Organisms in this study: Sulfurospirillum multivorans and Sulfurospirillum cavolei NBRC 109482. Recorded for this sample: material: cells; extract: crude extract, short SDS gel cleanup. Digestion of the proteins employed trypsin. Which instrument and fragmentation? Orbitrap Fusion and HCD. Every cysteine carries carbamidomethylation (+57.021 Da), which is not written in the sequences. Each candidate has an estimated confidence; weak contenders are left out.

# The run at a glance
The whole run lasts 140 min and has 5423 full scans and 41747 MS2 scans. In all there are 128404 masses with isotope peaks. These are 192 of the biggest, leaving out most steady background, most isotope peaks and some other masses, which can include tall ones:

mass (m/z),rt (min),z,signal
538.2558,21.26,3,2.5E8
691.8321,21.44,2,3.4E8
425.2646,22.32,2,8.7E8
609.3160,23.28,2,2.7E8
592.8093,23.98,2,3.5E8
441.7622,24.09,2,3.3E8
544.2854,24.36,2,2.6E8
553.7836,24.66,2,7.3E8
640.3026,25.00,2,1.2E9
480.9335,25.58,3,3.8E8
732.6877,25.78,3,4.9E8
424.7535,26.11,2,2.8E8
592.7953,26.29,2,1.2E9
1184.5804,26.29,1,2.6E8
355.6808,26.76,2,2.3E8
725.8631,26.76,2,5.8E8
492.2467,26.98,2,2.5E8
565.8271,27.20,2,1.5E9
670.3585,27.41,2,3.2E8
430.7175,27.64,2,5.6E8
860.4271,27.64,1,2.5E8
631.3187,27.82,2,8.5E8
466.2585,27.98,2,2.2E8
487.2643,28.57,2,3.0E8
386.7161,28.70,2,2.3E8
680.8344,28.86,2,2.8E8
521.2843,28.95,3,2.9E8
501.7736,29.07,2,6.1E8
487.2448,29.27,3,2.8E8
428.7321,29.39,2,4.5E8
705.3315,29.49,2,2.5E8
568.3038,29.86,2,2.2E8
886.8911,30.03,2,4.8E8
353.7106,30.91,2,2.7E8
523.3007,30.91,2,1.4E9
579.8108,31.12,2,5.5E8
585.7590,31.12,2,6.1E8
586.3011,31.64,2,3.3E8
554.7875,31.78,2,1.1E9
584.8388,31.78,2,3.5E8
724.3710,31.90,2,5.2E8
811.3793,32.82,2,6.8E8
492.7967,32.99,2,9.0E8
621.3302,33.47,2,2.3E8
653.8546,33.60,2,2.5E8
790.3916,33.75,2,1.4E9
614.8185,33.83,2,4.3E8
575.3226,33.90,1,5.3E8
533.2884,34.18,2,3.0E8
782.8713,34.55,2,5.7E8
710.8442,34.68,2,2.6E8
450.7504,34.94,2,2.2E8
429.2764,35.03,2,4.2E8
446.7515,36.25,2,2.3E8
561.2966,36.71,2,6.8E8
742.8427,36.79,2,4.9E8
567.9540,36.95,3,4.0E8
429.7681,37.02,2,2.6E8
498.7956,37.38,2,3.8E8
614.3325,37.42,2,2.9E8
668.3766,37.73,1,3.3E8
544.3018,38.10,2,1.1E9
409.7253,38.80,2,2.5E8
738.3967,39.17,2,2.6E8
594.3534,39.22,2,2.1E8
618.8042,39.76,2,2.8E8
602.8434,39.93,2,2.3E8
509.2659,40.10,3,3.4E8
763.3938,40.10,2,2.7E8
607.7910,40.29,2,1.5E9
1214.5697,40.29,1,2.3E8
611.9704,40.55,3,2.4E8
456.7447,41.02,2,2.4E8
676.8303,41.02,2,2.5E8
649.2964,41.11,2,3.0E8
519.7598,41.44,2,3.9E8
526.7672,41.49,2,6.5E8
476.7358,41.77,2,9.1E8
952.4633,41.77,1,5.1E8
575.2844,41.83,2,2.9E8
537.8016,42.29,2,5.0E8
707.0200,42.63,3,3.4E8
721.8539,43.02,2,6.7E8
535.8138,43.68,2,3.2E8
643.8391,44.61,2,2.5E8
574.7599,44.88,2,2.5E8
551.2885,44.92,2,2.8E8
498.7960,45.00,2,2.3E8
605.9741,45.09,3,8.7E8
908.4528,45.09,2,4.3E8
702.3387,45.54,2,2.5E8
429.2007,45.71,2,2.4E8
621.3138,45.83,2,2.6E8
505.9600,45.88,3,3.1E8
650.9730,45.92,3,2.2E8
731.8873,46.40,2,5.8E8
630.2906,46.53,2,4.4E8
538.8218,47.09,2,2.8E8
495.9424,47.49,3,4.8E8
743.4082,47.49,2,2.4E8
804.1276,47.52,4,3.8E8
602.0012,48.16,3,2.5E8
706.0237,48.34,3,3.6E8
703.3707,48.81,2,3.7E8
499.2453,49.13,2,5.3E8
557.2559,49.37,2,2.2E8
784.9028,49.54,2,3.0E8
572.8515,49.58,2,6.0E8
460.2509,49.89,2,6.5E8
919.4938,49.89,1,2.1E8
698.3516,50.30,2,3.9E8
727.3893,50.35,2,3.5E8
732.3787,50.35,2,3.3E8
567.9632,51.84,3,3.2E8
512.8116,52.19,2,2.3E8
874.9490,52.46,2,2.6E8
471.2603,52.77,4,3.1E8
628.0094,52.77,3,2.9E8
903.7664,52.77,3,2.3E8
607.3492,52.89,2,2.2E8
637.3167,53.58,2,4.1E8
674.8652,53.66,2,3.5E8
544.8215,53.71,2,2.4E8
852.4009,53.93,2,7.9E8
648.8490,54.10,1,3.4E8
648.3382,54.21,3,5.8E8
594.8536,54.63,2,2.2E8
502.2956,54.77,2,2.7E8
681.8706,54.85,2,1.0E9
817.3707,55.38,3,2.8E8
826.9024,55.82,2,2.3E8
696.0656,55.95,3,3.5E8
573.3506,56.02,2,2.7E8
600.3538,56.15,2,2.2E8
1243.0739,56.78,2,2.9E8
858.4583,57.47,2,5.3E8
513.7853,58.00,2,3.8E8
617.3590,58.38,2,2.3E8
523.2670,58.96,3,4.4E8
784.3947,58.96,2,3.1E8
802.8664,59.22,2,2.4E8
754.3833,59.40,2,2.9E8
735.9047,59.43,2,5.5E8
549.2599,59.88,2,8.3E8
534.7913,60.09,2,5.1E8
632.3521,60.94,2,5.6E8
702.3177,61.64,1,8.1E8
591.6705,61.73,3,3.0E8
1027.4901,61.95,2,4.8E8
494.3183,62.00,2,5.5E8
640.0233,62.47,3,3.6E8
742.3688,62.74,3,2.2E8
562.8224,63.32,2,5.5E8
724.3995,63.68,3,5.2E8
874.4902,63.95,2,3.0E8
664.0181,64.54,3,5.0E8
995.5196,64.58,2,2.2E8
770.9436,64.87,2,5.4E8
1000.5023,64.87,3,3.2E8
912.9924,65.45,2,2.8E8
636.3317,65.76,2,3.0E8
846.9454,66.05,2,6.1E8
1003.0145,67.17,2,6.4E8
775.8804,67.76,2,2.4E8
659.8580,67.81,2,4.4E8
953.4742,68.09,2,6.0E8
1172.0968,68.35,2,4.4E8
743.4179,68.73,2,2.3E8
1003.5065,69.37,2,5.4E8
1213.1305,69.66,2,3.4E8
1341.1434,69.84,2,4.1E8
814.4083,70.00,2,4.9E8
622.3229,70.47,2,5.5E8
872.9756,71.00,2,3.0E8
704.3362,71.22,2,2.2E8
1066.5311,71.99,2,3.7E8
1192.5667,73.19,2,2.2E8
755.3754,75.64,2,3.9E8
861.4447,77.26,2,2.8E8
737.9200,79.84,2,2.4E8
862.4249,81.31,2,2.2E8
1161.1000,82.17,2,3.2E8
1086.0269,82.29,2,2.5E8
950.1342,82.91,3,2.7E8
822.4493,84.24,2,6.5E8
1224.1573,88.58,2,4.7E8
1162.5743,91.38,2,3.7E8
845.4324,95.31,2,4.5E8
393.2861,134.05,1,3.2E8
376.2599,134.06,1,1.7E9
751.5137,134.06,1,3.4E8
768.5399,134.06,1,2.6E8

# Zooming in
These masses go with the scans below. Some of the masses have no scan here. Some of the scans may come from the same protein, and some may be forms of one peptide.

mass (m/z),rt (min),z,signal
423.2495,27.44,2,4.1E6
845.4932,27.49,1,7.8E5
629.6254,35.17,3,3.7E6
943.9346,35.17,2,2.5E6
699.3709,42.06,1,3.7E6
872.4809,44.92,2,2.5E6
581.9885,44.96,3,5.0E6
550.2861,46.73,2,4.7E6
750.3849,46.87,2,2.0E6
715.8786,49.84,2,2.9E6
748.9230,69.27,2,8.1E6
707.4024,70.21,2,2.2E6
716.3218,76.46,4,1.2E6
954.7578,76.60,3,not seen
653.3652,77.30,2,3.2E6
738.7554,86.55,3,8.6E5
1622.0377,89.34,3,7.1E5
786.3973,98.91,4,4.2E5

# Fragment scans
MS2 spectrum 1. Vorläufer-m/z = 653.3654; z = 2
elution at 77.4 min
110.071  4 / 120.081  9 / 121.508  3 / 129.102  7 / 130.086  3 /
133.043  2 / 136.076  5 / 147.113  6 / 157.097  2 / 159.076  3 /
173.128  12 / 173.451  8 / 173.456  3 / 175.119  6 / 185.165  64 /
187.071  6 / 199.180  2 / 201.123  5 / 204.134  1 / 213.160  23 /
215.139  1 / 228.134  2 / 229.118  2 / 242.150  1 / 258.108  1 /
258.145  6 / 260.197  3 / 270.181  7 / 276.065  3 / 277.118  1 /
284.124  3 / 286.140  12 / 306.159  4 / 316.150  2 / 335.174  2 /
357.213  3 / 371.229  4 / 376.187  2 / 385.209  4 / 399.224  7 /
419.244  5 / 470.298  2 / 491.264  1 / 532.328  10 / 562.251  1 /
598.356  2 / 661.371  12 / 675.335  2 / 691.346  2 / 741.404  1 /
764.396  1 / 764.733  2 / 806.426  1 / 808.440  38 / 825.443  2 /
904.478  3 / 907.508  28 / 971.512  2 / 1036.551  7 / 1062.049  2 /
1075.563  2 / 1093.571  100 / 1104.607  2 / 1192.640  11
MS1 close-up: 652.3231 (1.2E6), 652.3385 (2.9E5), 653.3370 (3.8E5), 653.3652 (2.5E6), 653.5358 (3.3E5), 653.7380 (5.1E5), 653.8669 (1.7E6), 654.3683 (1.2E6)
Ions assigned: 175.119 [y1], 306.159 [y2], 419.244 [y3], 532.328 [y4], 661.371 [y5], 808.440 [y6], 907.508 [y7], 1036.551 [y8], 1093.571 [y9], 1192.640 [y10], 213.160 [b2], 270.181 [b3], 399.224 [b4], 1075.563 [y9-H2O], 185.165 [a2], 371.229 [a4], 129.102 [int VG-CO], 157.097 [int VG], 159.076 [int GE-CO], 187.071 [int GE], 201.123 [int EV-CO], 229.118 [int EV], 277.118 [int FE], 286.140 [int VGE], 376.187 [int EVF], 385.209 [int VGEV], 120.081 [F immonium]
Sequences that fit: {"IVGEVFEIIMR": 0.99}
Source protein: Amino acid ABC transporter, ATP-binding protein LivF-like (SMUL_0643, A0AA86DXD2)

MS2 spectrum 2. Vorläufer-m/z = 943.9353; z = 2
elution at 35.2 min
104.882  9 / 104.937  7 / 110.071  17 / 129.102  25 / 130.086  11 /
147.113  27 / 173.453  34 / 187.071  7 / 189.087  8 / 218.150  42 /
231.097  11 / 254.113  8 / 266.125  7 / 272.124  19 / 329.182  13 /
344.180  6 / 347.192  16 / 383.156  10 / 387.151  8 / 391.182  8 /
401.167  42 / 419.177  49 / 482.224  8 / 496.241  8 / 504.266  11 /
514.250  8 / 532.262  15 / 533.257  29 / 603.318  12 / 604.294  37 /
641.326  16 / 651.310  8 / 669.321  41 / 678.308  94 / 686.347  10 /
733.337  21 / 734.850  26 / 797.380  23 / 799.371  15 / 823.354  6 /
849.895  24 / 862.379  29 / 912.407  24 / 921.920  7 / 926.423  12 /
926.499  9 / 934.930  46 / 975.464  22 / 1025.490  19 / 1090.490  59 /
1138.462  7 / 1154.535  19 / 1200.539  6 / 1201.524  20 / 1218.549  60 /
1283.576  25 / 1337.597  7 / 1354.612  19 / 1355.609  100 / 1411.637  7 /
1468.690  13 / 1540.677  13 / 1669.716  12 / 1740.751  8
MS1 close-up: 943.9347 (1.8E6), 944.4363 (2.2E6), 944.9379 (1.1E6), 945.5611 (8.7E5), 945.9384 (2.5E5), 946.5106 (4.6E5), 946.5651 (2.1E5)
Ions assigned: 147.113 [y1], 218.150 [y2], 347.192 [y3], 533.257 [y5], 604.294 [y6], 733.337 [y7], 862.379 [y8], 975.464 [y9], 1090.490 [y10], 1218.549 [y11], 1355.609 [y12], 678.308 [y12 2+], 1468.690 [y13], 734.850 [y13 2+], 799.371 [y14 2+], 849.895 [y15 2+], 189.087 [b2], 419.177 [b4], 532.262 [b5], 669.321 [b6], 797.380 [b7], 912.407 [b8], 1025.490 [b9], 1154.535 [b10], 1283.576 [b11], 1354.612 [b12], 1411.637 [b13], 1540.677 [b14], 1669.716 [b15], 1740.751 [b16], 129.102 [y1-H2O], 130.086 [y1-NH3], 329.182 [y3-H2O], 1200.539 [y11-H2O], 1201.524 [y11-NH3], 272.124 [b3-H2O], 401.167 [b4-H2O], 514.250 [b5-H2O], 651.310 [b6-H2O], 1337.597 [b12-NH3], 391.182 [a4], 504.266 [a5], 641.326 [a6], 934.930 [parent-H2O 2+], 187.071 [int GE], 231.097 [int TE], 266.125 [int HQ], 344.180 [int TEI], 387.151 [int EEAG], 110.071 [H immonium]
Sequences that fit: {"STTEIHQDIEEAGEEAK": 0.99}
Source protein: Membrane protein, TerC-like (SMUL_3151, A0AA86AR85)

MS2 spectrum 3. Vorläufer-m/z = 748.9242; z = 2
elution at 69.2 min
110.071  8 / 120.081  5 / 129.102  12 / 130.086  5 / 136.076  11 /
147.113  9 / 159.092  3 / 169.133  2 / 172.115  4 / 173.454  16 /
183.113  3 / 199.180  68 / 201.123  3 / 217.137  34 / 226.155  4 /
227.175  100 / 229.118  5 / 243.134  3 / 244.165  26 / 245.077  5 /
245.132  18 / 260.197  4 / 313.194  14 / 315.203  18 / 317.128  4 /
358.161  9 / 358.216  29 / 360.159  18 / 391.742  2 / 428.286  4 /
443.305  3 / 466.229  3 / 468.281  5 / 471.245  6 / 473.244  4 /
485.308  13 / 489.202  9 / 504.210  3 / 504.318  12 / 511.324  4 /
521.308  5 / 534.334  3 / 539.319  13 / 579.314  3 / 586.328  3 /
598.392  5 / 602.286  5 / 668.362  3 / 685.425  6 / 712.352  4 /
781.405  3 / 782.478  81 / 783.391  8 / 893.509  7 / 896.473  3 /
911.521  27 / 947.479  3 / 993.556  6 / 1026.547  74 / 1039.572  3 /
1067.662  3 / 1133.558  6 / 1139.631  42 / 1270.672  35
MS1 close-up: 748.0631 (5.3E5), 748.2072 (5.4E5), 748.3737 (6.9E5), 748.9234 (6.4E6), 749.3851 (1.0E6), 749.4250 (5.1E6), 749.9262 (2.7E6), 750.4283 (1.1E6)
Ions assigned: 147.113 [y1], 244.165 [y2], 315.203 [y3], 428.286 [y4], 485.308 [y5], 598.392 [y6], 685.425 [y7], 782.478 [y8], 391.742 [y8 2+], 911.521 [y9], 1026.547 [y10], 1139.631 [y11], 1270.672 [y12], 227.175 [b2], 358.216 [b3], 586.328 [b5], 129.102 [y1-H2O], 130.086 [y1-NH3], 226.155 [y2-H2O], 468.281 [y5-NH3], 893.509 [y9-H2O], 199.180 [a2], 183.113 [int SL-H2O], 201.123 [int SL], 217.137 [int LM-CO], 229.118 [int LD], 245.077 [int DE], 245.132 [int LM], 358.161 [int LDE], 360.159 [int MLD], 473.244 [int LMLD], 489.202 [int MLDE], 539.319 [int PSLGLA]
Sequences that fit: {"LLMLDEPSLGLAPK": 0.99}
Source protein: Amino acid ABC transporter, ATP-binding protein LivF-like (SMUL_0643, A0AA86DXD2)
Probably mixed in: AMNIHLTLVPFIK, 2+, precursor 748.94. Ions: 260.197 [y2], 317.128 [b3], 504.318 [y4], 781.405 [b7], 993.556 [b9], 1067.662 [y9]

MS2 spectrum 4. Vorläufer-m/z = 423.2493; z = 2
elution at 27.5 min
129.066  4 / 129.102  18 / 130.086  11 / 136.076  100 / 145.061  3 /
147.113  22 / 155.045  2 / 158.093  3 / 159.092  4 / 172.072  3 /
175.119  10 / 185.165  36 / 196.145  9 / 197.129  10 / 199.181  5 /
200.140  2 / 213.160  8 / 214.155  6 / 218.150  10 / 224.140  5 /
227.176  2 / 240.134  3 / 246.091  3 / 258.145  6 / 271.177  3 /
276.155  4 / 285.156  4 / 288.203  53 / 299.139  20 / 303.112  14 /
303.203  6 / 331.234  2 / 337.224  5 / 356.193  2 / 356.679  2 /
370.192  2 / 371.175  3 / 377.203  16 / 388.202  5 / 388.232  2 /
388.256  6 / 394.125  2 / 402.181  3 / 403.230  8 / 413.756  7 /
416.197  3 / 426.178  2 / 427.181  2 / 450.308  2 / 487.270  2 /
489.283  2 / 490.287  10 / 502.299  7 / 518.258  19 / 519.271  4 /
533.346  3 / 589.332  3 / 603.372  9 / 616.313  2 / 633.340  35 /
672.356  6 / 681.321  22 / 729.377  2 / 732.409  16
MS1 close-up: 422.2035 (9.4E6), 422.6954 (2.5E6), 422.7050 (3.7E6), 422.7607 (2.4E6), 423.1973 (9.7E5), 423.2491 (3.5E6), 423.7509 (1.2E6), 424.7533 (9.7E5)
Ions assigned: 147.113 [y1], 218.150 [y2], 331.234 [y3], 388.256 [y4], 502.299 [y5], 633.340 [y6], 732.409 [y7], 213.160 [b2], 129.102 [y1-H2O], 130.086 [y1-NH3], 200.140 [y2-H2O], 616.313 [y6-NH3], 185.165 [a2], 285.156 [int NGI], 303.112 [int MNG], 356.193 [int NGIA], 402.181 [int VMNG], 416.197 [int MNGI]
Sequences that fit: {"IVMNGIAK": 0.99}
Source protein: Amino acid ABC transporter, ATP-binding protein LivF-like (SMUL_0643, A0AA86DXD2)

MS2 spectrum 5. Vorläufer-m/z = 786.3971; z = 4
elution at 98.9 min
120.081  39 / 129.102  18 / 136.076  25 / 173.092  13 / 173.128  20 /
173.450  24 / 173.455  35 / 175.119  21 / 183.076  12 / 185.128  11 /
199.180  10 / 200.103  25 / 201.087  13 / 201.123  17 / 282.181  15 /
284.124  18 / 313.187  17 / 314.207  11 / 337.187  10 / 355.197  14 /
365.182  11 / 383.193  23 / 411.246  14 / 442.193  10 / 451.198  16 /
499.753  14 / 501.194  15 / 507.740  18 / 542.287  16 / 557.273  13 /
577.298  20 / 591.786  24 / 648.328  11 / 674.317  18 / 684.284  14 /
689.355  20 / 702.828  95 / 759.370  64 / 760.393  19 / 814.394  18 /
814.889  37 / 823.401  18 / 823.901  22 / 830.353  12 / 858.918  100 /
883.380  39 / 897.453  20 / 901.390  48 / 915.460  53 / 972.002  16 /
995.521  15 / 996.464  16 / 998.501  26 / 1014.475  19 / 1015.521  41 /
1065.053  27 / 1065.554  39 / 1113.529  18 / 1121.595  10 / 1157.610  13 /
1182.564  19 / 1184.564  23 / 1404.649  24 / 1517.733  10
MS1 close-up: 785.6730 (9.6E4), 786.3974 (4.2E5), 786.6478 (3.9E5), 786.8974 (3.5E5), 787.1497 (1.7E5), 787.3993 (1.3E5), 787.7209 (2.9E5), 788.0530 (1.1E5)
Ions assigned: 175.119 [y1], 411.246 [y3], 542.287 [y4], 689.355 [y5], 760.393 [y6], 897.453 [y7], 998.501 [y8], 499.753 [y8 2+], 557.273 [y9 2+], 1184.564 [y10], 674.317 [y11 2+], 1404.649 [y12], 702.828 [y12 2+], 1517.733 [y13], 759.370 [y13 2+], 823.401 [y14 2+], 858.918 [y15 2+], 915.460 [y16 2+], 972.002 [y17 2+], 1015.521 [y18 2+], 1065.053 [y19 2+], 1121.595 [y20 2+], 201.087 [b2], 830.353 [b8], 901.390 [b9], 1014.475 [b10], 814.394 [y14-H2O 2+], 814.889 [y14-NH3 2+], 183.076 [b2-H2O], 284.124 [b3-H2O], 383.193 [b4-H2O], 684.284 [b7-H2O], 883.380 [b9-H2O], 996.464 [b10-H2O], 1182.564 [b12-H2O], 173.092 [a2], 173.128 [int TV-CO], 185.128 [int AI], 200.103 [int AQ], 201.123 [int TV], 313.187 [int QAI], 314.207 [int SLL], 120.081 [F immonium], 136.076 [Y immonium], 823.901 [y14 2+ isotope], 1065.554 [y19 2+ isotope]
Sequences that fit: {"EATVDDAQAIVSLLAQLGYADTHAFMHVR": 0.99}
Source protein: Regulatory protein (SMUL_0531, A0AA86AJQ2)

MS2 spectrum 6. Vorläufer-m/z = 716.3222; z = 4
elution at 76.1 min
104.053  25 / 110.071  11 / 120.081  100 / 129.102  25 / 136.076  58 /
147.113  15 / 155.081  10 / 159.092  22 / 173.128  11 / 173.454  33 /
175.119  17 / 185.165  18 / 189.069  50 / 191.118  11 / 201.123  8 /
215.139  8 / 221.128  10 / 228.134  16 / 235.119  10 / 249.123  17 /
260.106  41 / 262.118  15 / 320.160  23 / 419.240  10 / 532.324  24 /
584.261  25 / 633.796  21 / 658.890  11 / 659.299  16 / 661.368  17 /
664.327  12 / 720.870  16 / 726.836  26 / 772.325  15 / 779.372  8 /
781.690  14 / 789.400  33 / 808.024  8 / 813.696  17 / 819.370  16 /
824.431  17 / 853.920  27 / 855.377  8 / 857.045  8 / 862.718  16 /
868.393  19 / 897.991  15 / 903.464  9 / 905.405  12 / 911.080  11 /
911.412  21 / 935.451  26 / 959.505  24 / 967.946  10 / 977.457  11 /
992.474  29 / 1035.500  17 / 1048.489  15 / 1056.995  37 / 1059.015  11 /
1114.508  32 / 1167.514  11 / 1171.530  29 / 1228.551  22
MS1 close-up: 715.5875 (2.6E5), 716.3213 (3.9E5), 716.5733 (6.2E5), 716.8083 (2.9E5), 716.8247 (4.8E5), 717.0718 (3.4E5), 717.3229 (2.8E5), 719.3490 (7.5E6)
Ions assigned: 175.119 [y1], 419.240 [y3], 532.324 [y4], 661.368 [y5], 824.431 [y6], 664.327 [y10 2+], 720.870 [y11 2+], 789.400 [y12 2+], 853.920 [y13 2+], 935.451 [y14 2+], 992.474 [y15 2+], 1056.995 [y16 2+], 1114.508 [y17 2+], 1228.551 [y19 2+], 819.370 [y19 3+], 868.393 [y20 3+], 911.080 [y22 3+], 189.069 [b2], 260.106 [b3], 1048.489 [y16-NH3 2+], 262.118 [int FN], 104.053 [M immonium], 110.071 [H immonium], 120.081 [F immonium], 136.076 [Y immonium], 911.412 [y22 3+ isotope]
Sequences that fit: {"MGAFNNDENYEHLRDTMYELFPR": 0.99}
Source protein: Amino acid ABC transporter, ATP-binding protein LivF-like (SMUL_0643, A0AA86DXD2)

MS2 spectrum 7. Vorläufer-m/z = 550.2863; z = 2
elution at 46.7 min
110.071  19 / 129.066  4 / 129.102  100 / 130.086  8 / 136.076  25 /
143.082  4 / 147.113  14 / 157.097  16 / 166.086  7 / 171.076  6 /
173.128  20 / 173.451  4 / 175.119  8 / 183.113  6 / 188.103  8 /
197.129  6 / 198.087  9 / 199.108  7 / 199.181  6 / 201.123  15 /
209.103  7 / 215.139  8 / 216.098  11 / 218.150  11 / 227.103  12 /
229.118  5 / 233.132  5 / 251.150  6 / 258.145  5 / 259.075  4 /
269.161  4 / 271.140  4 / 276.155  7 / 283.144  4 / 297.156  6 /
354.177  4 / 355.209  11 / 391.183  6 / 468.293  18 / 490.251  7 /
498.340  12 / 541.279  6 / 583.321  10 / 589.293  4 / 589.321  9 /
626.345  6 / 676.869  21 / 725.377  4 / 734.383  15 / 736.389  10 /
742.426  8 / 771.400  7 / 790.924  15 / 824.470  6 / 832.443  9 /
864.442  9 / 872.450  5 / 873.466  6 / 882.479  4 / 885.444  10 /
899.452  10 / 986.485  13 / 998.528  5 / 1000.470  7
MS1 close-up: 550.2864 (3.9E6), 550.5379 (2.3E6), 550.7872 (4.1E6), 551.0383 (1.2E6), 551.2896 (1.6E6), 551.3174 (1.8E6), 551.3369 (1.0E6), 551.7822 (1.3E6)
Ions assigned: 147.113 [y1], 276.155 [y2], 391.183 [y3], 490.251 [y4], 589.321 [y5], 736.389 [y6], 899.452 [y7], 986.485 [y8], 201.123 [b2], 129.102 [y1-H2O], 130.086 [y1-NH3], 258.145 [y2-H2O], 183.113 [b2-H2O], 173.128 [a2], 541.279 [parent-H2O 2+], 136.076 [Y immonium]
Sequences that fit: {"ISYFVVDEK": 0.99}
Source protein: Regulatory protein (SMUL_0531, A0AA86AJQ2)

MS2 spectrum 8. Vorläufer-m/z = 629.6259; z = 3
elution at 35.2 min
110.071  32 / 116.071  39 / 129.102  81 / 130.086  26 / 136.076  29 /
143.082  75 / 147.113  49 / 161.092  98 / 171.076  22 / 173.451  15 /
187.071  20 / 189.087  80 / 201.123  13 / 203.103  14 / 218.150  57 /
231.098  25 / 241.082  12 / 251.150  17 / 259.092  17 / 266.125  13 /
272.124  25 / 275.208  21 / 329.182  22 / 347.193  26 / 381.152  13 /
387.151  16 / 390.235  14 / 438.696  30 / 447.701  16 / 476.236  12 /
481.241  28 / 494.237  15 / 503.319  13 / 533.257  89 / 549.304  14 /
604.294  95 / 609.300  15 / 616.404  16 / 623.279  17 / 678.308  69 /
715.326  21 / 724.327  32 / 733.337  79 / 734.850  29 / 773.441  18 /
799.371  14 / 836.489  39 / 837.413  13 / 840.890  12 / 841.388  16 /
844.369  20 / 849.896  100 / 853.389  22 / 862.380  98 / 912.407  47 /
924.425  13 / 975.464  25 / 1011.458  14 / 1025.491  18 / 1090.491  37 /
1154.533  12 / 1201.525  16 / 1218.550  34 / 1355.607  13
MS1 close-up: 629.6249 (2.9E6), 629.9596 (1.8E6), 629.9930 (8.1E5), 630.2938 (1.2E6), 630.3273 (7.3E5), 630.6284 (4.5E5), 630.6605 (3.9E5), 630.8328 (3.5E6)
Same neutral mass as scan 2, in a different charge state and at about the same time. Recurring here: scan 2's y9, y10, y11, y12, y12 2+, y13 2+, y14 2+ and y15 2+.
Ions assigned: 147.113 [y1], 218.150 [y2], 347.193 [y3], 476.236 [y4], 533.257 [y5], 604.294 [y6], 733.337 [y7], 862.380 [y8], 975.464 [y9], 1090.491 [y10], 1218.550 [y11], 1355.607 [y12], 678.308 [y12 2+], 734.850 [y13 2+], 799.371 [y14 2+], 849.896 [y15 2+], 189.087 [b2], 912.407 [b8], 1025.491 [b9], 1154.533 [b10], 129.102 [y1-H2O], 130.086 [y1-NH3], 201.123 [y2-NH3], 329.182 [y3-H2O], 715.326 [y7-H2O], 844.369 [y8-H2O], 1201.525 [y11-NH3], 840.890 [y15-H2O 2+], 841.388 [y15-NH3 2+], 171.076 [b2-H2O], 272.124 [b3-H2O], 447.701 [b8-H2O 2+], 161.092 [a2], 187.071 [int GE], 203.103 [int TT], 231.098 [int TE], 241.082 [int EE-H2O], 251.150 [int IH], 259.092 [int EE], 266.125 [int HQ], 381.152 [int HQD], 387.151 [int EEAG], 481.241 [int TEIH], 494.237 [int IHQD], 110.071 [H immonium]
Sequences that fit: {"STTEIHQDIEEAGEEAK": 0.99}
Source protein: Membrane protein, TerC-like (SMUL_3151, A0AA86AR85)
Probably mixed in: KGTYVSGCAQGYLIDKK, 3+, precursor 629.99. Ions: 275.208 [y2], 390.235 [y3], 503.319 [y4], 549.304 [b5], 616.404 [y5], 836.489 [y7], 853.389 [b8], 924.425 [b9]

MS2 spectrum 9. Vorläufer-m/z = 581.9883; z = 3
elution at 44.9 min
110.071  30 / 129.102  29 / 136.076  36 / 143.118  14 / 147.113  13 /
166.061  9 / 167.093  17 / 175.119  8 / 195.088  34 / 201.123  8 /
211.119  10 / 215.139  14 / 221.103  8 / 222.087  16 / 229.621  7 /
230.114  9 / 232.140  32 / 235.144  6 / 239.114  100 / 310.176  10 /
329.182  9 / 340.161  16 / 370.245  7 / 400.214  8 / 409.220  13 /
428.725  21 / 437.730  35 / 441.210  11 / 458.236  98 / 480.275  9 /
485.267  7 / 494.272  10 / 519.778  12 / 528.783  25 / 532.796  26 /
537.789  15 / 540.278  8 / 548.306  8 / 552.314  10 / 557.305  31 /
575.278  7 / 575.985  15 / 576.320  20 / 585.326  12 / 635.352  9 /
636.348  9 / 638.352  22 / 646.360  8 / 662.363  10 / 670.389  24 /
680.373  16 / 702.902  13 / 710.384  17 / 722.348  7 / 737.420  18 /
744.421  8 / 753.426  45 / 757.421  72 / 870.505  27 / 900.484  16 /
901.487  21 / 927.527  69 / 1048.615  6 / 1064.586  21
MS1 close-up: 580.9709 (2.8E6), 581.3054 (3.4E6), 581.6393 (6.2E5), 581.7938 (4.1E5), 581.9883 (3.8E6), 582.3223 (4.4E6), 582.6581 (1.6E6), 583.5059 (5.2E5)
Ions assigned: 175.119 [y1], 232.140 [y2], 458.236 [y4], 229.621 [y4 2+], 557.305 [y5], 670.389 [y6], 757.421 [y7], 870.505 [y8], 927.527 [y9], 1064.586 [y10], 532.796 [y10 2+], 646.360 [y12 2+], 702.902 [y13 2+], 753.426 [y14 2+], 548.306 [y15 3+], 239.114 [b2], 340.161 [b3], 552.314 [b5], 680.373 [b6], 409.220 [b7 2+], 437.730 [b8 2+], 494.272 [b9 2+], 537.789 [b10 2+], 441.210 [y4-NH3], 540.278 [y5-NH3], 744.421 [y14-H2O 2+], 221.103 [b2-H2O], 662.363 [b6-H2O], 400.214 [b7-H2O 2+], 428.725 [b8-H2O 2+], 485.267 [b9-H2O 2+], 528.783 [b10-H2O 2+], 585.326 [b11-H2O 2+], 635.352 [b12-NH3 2+], 211.119 [a2], 575.985 [parent-H2O 3+], 167.093 [int HG-CO], 195.088 [int HG], 201.123 [int LS], 215.139 [int TL], 110.071 [H immonium], 576.320 [parent-H2O 3+ isotope]
Sequences that fit: {"THTLVQHGLSLVPEGR": 0.99}
Source protein: Amino acid ABC transporter, ATP-binding protein LivF-like (SMUL_0643, A0AA86DXD2)
Probably mixed in: GLKAPNEMYVTQVYK, 3+, precursor 580.97. Ions: 147.113 [y1], 310.176 [y2], 370.245 [b4], 638.352 [y5], 710.384 [b7], 737.420 [y6], 900.484 [y7]

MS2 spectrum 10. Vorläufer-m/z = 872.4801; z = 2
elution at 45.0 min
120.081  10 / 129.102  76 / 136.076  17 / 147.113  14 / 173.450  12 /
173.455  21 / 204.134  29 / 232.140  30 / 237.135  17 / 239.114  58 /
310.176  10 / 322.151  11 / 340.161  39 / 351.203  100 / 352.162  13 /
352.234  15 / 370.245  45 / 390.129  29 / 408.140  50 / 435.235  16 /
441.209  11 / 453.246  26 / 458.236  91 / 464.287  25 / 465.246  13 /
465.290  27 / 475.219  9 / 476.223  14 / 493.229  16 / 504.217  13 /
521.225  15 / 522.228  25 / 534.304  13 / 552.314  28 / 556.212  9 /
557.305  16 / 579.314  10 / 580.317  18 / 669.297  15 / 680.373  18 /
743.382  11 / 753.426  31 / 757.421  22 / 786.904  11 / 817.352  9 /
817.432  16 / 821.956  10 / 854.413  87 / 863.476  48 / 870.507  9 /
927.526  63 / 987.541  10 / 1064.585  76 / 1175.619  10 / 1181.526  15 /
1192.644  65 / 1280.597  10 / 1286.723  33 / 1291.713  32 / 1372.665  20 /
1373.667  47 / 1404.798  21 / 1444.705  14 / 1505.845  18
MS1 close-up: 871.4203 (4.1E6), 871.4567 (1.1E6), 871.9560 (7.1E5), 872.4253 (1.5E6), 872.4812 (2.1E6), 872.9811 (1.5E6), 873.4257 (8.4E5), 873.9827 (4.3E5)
The same neutral mass as scan 9, in a different charge state and at about the same time. Recurring here: that scan's y2, y4, y5, y7, y8, y9, y10 and y14 2+.
Ions assigned: 232.140 [y2], 458.236 [y4], 557.305 [y5], 757.421 [y7], 870.507 [y8], 927.526 [y9], 1064.585 [y10], 1192.644 [y11], 1291.713 [y12], 1404.798 [y13], 1505.845 [y14], 753.426 [y14 2+], 821.956 [y15 2+], 239.114 [b2], 340.161 [b3], 453.246 [b4], 552.314 [b5], 680.373 [b6], 817.432 [b7], 987.541 [b9], 1286.723 [b12], 441.209 [y4-NH3], 1175.619 [y11-NH3], 322.151 [b3-H2O], 435.235 [b4-H2O], 534.304 [b5-H2O], 863.476 [parent-H2O 2+]
Sequences that fit: {"THTLVQHGLSLVPEGR": 0.99}
Source protein: Amino acid ABC transporter, ATP-binding protein LivF-like (SMUL_0643, A0AA86DXD2)

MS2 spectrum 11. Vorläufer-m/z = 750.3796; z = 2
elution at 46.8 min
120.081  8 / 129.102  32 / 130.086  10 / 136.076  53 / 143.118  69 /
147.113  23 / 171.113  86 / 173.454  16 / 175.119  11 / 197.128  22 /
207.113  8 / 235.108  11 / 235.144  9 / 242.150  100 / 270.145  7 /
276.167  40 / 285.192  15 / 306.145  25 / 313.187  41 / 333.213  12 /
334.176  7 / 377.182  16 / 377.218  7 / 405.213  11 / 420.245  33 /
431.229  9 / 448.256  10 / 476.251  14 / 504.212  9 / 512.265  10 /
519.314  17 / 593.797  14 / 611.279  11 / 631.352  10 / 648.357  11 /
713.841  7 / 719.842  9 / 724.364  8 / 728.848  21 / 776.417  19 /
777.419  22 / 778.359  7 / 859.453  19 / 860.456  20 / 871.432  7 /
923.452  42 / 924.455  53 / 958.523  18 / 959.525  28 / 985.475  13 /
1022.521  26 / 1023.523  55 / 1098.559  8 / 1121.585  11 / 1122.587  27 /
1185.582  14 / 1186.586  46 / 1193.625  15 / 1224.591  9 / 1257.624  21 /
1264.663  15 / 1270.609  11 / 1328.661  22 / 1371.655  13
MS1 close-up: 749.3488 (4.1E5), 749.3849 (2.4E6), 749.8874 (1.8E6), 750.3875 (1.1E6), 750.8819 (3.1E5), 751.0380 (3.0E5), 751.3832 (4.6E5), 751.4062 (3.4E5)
Ions assigned: 175.119 [y1], 276.167 [y2], 611.279 [y5], 724.364 [y6], 871.432 [y7], 985.475 [y8], 1098.559 [y9], 1270.609 [y11], 1371.655 [y12], 1224.591 [b11], 270.145 [b3-NH3], 120.081 [F immonium], 136.076 [Y immonium]
Sequences that fit: {"KTGDINFLGYDTR": 0.90}
Source protein: Amino acid ABC transporter, ATP-binding protein LivF-like (SMUL_0643, A0AA86DXD2)

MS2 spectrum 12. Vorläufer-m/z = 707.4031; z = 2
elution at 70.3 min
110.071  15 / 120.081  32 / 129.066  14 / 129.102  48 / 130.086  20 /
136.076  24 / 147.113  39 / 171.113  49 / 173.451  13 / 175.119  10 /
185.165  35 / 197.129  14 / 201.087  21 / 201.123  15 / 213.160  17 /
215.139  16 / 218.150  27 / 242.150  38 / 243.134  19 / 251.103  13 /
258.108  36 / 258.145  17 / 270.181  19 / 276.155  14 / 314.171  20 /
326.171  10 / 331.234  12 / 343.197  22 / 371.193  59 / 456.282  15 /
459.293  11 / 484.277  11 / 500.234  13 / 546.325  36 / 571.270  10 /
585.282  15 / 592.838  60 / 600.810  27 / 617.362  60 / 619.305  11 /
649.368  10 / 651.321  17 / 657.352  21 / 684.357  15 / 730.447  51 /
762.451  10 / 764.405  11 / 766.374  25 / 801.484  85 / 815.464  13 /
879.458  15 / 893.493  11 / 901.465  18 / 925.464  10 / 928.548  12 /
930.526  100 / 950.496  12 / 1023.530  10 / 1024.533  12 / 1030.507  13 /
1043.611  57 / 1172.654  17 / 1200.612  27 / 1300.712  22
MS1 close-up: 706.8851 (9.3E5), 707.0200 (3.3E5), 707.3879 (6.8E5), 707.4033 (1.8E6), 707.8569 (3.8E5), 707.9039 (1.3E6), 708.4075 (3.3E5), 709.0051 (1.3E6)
Ions assigned: 147.113 [y1], 218.150 [y2], 331.234 [y3], 459.293 [y4], 546.325 [y5], 617.362 [y6], 730.447 [y7], 801.484 [y8], 930.526 [y9], 1043.611 [y10], 1172.654 [y11], 1300.712 [y13], 171.113 [b2], 242.150 [b3], 371.193 [b4], 484.277 [b5], 684.357 [b7], 129.102 [y1-H2O], 130.086 [y1-NH3], 201.123 [y2-NH3], 343.197 [a4], 456.282 [a5], 129.066 [int GA], 201.087 [int AE], 215.139 [int EL-CO], 243.134 [int EL], 258.108 [int GAE], 314.171 [int AEL]
Sequences that fit: {"IGAELEALASQIAK": 0.99}
Source protein: Regulatory protein (SMUL_0531, A0AA86AJQ2)
Probably mixed in: VLGLEHIMMIEK, 2+, precursor 706.89. Ions: 213.160 [b2], 270.181 [b3], 276.155 [y2], 649.368 [b6], 651.321 [y5], 762.451 [b7], 764.405 [y6], 893.493 [b8], 901.465 [y7], 1024.533 [b9], 1030.507 [y8], 1200.612 [y10]

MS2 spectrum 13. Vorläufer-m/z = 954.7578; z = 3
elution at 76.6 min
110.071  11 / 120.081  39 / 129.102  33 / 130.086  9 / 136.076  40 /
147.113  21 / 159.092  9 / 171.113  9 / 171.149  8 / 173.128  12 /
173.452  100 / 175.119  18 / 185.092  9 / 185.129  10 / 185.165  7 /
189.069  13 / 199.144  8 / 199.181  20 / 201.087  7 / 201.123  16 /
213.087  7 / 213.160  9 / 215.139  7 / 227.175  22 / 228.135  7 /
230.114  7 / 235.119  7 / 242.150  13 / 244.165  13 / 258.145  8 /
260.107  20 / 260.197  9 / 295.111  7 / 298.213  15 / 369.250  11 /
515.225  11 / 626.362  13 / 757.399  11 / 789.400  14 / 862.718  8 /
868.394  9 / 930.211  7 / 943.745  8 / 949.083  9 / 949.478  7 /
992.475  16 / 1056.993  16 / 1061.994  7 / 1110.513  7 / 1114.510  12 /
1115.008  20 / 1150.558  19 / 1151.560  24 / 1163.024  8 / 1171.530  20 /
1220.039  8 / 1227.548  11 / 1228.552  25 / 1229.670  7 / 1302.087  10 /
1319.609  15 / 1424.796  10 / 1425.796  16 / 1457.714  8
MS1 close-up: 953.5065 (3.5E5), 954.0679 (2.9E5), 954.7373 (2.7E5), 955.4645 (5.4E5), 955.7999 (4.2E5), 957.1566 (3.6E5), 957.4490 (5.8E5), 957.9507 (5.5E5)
The same neutral mass as scan 6, at another charge. Recurring here: that scan's b3, y1, y12 2+, y15 2+, y16 2+, y17 2+, y19 2+ and y20 3+.
Ions assigned: 175.119 [y1], 789.400 [y12 2+], 992.475 [y15 2+], 1056.993 [y16 2+], 1114.510 [y17 2+], 1228.552 [y19 2+], 1302.087 [y20 2+], 868.394 [y20 3+], 189.069 [b2], 260.107 [b3], 1163.024 [y18-NH3 2+], 1220.039 [y19-NH3 2+], 949.083 [parent-NH3 3+], 110.071 [H immonium], 120.081 [F immonium], 136.076 [Y immonium], 1115.008 [y17 2+ isotope]
Sequences that fit: {"MGAFNNDENYEHLRDTMYELFPR": 0.90}
Source protein: Amino acid ABC transporter, ATP-binding protein LivF-like (SMUL_0643, A0AA86DXD2)

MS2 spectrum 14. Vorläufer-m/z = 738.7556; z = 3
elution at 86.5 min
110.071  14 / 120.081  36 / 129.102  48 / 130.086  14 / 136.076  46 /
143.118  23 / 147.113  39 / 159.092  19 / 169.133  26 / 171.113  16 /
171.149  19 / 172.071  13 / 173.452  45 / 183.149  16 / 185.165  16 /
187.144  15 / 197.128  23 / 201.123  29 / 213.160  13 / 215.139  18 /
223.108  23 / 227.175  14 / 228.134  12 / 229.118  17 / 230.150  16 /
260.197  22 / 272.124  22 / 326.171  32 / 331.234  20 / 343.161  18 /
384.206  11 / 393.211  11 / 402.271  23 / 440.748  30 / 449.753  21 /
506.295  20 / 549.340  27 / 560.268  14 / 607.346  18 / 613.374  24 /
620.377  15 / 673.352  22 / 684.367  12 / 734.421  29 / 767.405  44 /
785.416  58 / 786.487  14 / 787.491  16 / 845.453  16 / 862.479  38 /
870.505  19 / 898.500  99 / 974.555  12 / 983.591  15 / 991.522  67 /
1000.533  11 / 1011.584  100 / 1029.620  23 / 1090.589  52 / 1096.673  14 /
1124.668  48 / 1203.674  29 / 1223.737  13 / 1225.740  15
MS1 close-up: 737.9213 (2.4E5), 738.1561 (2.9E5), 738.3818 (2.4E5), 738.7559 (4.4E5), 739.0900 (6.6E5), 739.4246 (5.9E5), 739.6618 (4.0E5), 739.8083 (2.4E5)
Ions assigned: 147.113 [y1], 260.197 [y2], 331.234 [y3], 402.271 [y4], 549.340 [y5], 620.377 [y6], 734.421 [y7], 862.479 [y8], 991.522 [y9], 1090.589 [y10], 1203.674 [y11], 684.367 [b6], 785.416 [b7], 393.211 [b7 2+], 898.500 [b8], 449.753 [b8 2+], 1011.584 [b9], 506.295 [b9 2+], 1124.668 [b10], 1223.737 [b11], 129.102 [y1-H2O], 130.086 [y1-NH3], 845.453 [y8-NH3], 767.405 [b7-H2O], 384.206 [b7-H2O 2+], 440.748 [b8-H2O 2+], 870.505 [a8], 983.591 [a9], 1096.673 [a10], 143.118 [int GI-CO], 171.113 [int GI], 185.165 [int LV-CO], 187.144 [int IT-CO], 197.128 [int IT-H2O], 201.123 [int VE-CO], 213.160 [int LV], 215.139 [int IT], 227.175 [int IL], 229.118 [int VE], 120.081 [F immonium]
Sequences that fit: {"LRDEGITILLVEQNAFAALK": 0.99}
Source protein: Amino acid ABC transporter, ATP-binding protein LivF-like (SMUL_0643, A0AA86DXD2)

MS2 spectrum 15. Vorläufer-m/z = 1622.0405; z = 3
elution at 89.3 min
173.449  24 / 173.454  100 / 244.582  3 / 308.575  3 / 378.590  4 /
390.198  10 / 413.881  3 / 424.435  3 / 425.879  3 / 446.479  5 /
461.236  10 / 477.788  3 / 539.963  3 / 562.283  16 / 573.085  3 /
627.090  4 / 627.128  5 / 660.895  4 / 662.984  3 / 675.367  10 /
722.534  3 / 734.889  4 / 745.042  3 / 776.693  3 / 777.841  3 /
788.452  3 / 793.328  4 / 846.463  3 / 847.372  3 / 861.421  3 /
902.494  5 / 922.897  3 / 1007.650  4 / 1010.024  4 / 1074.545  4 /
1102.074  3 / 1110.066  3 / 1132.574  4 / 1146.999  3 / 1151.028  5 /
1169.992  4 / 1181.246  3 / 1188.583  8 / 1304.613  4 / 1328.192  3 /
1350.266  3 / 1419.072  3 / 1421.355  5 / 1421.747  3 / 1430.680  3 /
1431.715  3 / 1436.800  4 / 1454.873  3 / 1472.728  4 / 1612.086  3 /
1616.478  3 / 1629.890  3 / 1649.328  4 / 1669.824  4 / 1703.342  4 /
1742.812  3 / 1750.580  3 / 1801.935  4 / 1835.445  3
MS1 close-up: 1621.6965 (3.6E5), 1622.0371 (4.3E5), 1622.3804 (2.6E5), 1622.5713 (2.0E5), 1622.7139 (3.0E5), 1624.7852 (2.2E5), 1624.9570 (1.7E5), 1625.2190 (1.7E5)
Ions assigned: no assignments
Sequences that fit: unknown

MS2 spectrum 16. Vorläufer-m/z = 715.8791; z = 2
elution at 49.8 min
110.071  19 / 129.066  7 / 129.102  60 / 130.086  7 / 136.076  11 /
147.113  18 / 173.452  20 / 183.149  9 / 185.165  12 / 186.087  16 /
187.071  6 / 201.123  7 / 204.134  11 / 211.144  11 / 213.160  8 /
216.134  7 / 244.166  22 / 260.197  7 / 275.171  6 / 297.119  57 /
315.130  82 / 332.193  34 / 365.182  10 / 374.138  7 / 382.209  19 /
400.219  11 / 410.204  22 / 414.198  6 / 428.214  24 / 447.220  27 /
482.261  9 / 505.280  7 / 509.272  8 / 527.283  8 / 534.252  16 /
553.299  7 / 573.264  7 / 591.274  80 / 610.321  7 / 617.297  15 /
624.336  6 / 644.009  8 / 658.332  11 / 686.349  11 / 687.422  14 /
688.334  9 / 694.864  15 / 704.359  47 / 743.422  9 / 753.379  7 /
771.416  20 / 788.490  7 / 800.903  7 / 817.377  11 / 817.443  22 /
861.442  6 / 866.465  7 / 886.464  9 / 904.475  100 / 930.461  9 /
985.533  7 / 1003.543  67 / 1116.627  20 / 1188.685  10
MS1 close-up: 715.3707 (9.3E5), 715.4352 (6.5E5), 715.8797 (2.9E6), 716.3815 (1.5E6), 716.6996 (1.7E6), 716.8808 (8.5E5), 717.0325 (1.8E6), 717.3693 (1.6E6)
Ions assigned: 147.113 [y1], 204.134 [y2], 275.171 [y3], 332.193 [y4], 447.220 [y5], 534.252 [y6], 591.274 [y7], 704.359 [y8], 817.443 [y9], 904.475 [y10], 1003.543 [y11], 1116.627 [y12], 187.071 [b2], 315.130 [b3], 428.214 [b4], 527.283 [b5], 129.102 [y1-H2O], 130.086 [y1-NH3], 573.264 [y7-H2O], 686.349 [y8-H2O], 400.219 [y9-H2O 2+], 886.464 [y10-H2O], 985.533 [y11-H2O], 297.119 [b3-H2O], 410.204 [b4-H2O], 509.272 [b5-H2O], 129.066 [int GA], 185.165 [int IV-CO], 186.087 [int GQ], 201.123 [int SL], 213.160 [int IV]
Sequences that fit: {"EGQIVSLIGSN[+0.9840]GAGK": 0.99}
Source protein: Amino acid ABC transporter, ATP-binding protein LivF-like (SMUL_0643, A0AA86DXD2)

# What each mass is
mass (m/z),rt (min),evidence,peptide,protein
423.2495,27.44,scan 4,IVMNGIAK,"Amino acid ABC transporter, ATP-binding protein LivF-like (A0AA86DXD2)"
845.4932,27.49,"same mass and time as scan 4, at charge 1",IVMNGIAK,"Amino acid ABC transporter, ATP-binding protein LivF-like (A0AA86DXD2)"
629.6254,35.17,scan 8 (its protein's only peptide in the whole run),STTEIHQDIEEAGEEAK,"Membrane protein, TerC-like (A0AA86AR85) (rests on one peptide)"
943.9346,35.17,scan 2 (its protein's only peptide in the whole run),STTEIHQDIEEAGEEAK,"Membrane protein, TerC-like (A0AA86AR85) (rests on one peptide)"
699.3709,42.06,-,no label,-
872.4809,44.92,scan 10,THTLVQHGLSLVPEGR,"Amino acid ABC transporter, ATP-binding protein LivF-like (A0AA86DXD2)"
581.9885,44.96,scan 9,THTLVQHGLSLVPEGR,"Amino acid ABC transporter, ATP-binding protein LivF-like (A0AA86DXD2)"
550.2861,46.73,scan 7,ISYFVVDEK,Regulatory protein (A0AA86AJQ2)
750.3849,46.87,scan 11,KTGDINFLGYDTR,"Amino acid ABC transporter, ATP-binding protein LivF-like (A0AA86DXD2)"
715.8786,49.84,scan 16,EGQIVSLIGSN[+0.9840]GAGK,"Amino acid ABC transporter, ATP-binding protein LivF-like (A0AA86DXD2)"
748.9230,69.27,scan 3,LLMLDEPSLGLAPK,"Amino acid ABC transporter, ATP-binding protein LivF-like (A0AA86DXD2)"
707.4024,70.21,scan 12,IGAELEALASQIAK,Regulatory protein (A0AA86AJQ2)
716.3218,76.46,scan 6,MGAFNNDENYEHLRDTMYELFPR,"Amino acid ABC transporter, ATP-binding protein LivF-like (A0AA86DXD2)"
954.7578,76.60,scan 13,MGAFNNDENYEHLRDTMYELFPR,"Amino acid ABC transporter, ATP-binding protein LivF-like (A0AA86DXD2)"
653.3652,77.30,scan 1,IVGEVFEIIMR,"Amino acid ABC transporter, ATP-binding protein LivF-like (A0AA86DXD2)"
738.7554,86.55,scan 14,LRDEGITILLVEQNAFAALK,"Amino acid ABC transporter, ATP-binding protein LivF-like (A0AA86DXD2)"
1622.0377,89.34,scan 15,no label,-
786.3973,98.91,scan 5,EATVDDAQAIVSLLAQLGYADTHAFMHVR,Regulatory protein (A0AA86AJQ2)

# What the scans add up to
- Scans 1, 3, 4, 6, 9, 10, 11, 13, 14 and 16: 8 peptides of Amino acid ABC transporter, ATP-binding protein LivF-like (SMUL_0643, A0AA86DXD2). These scans cover residues 26-40, 53-65, 69-84, 98-120, 152-196 and 209-216 of its 231 residues.
- Scans 5, 7 and 12: 3 peptides of Regulatory protein (SMUL_0531, A0AA86AJQ2). These scans cover residues 4-32, 74-82 and 88-101 of its 140 residues.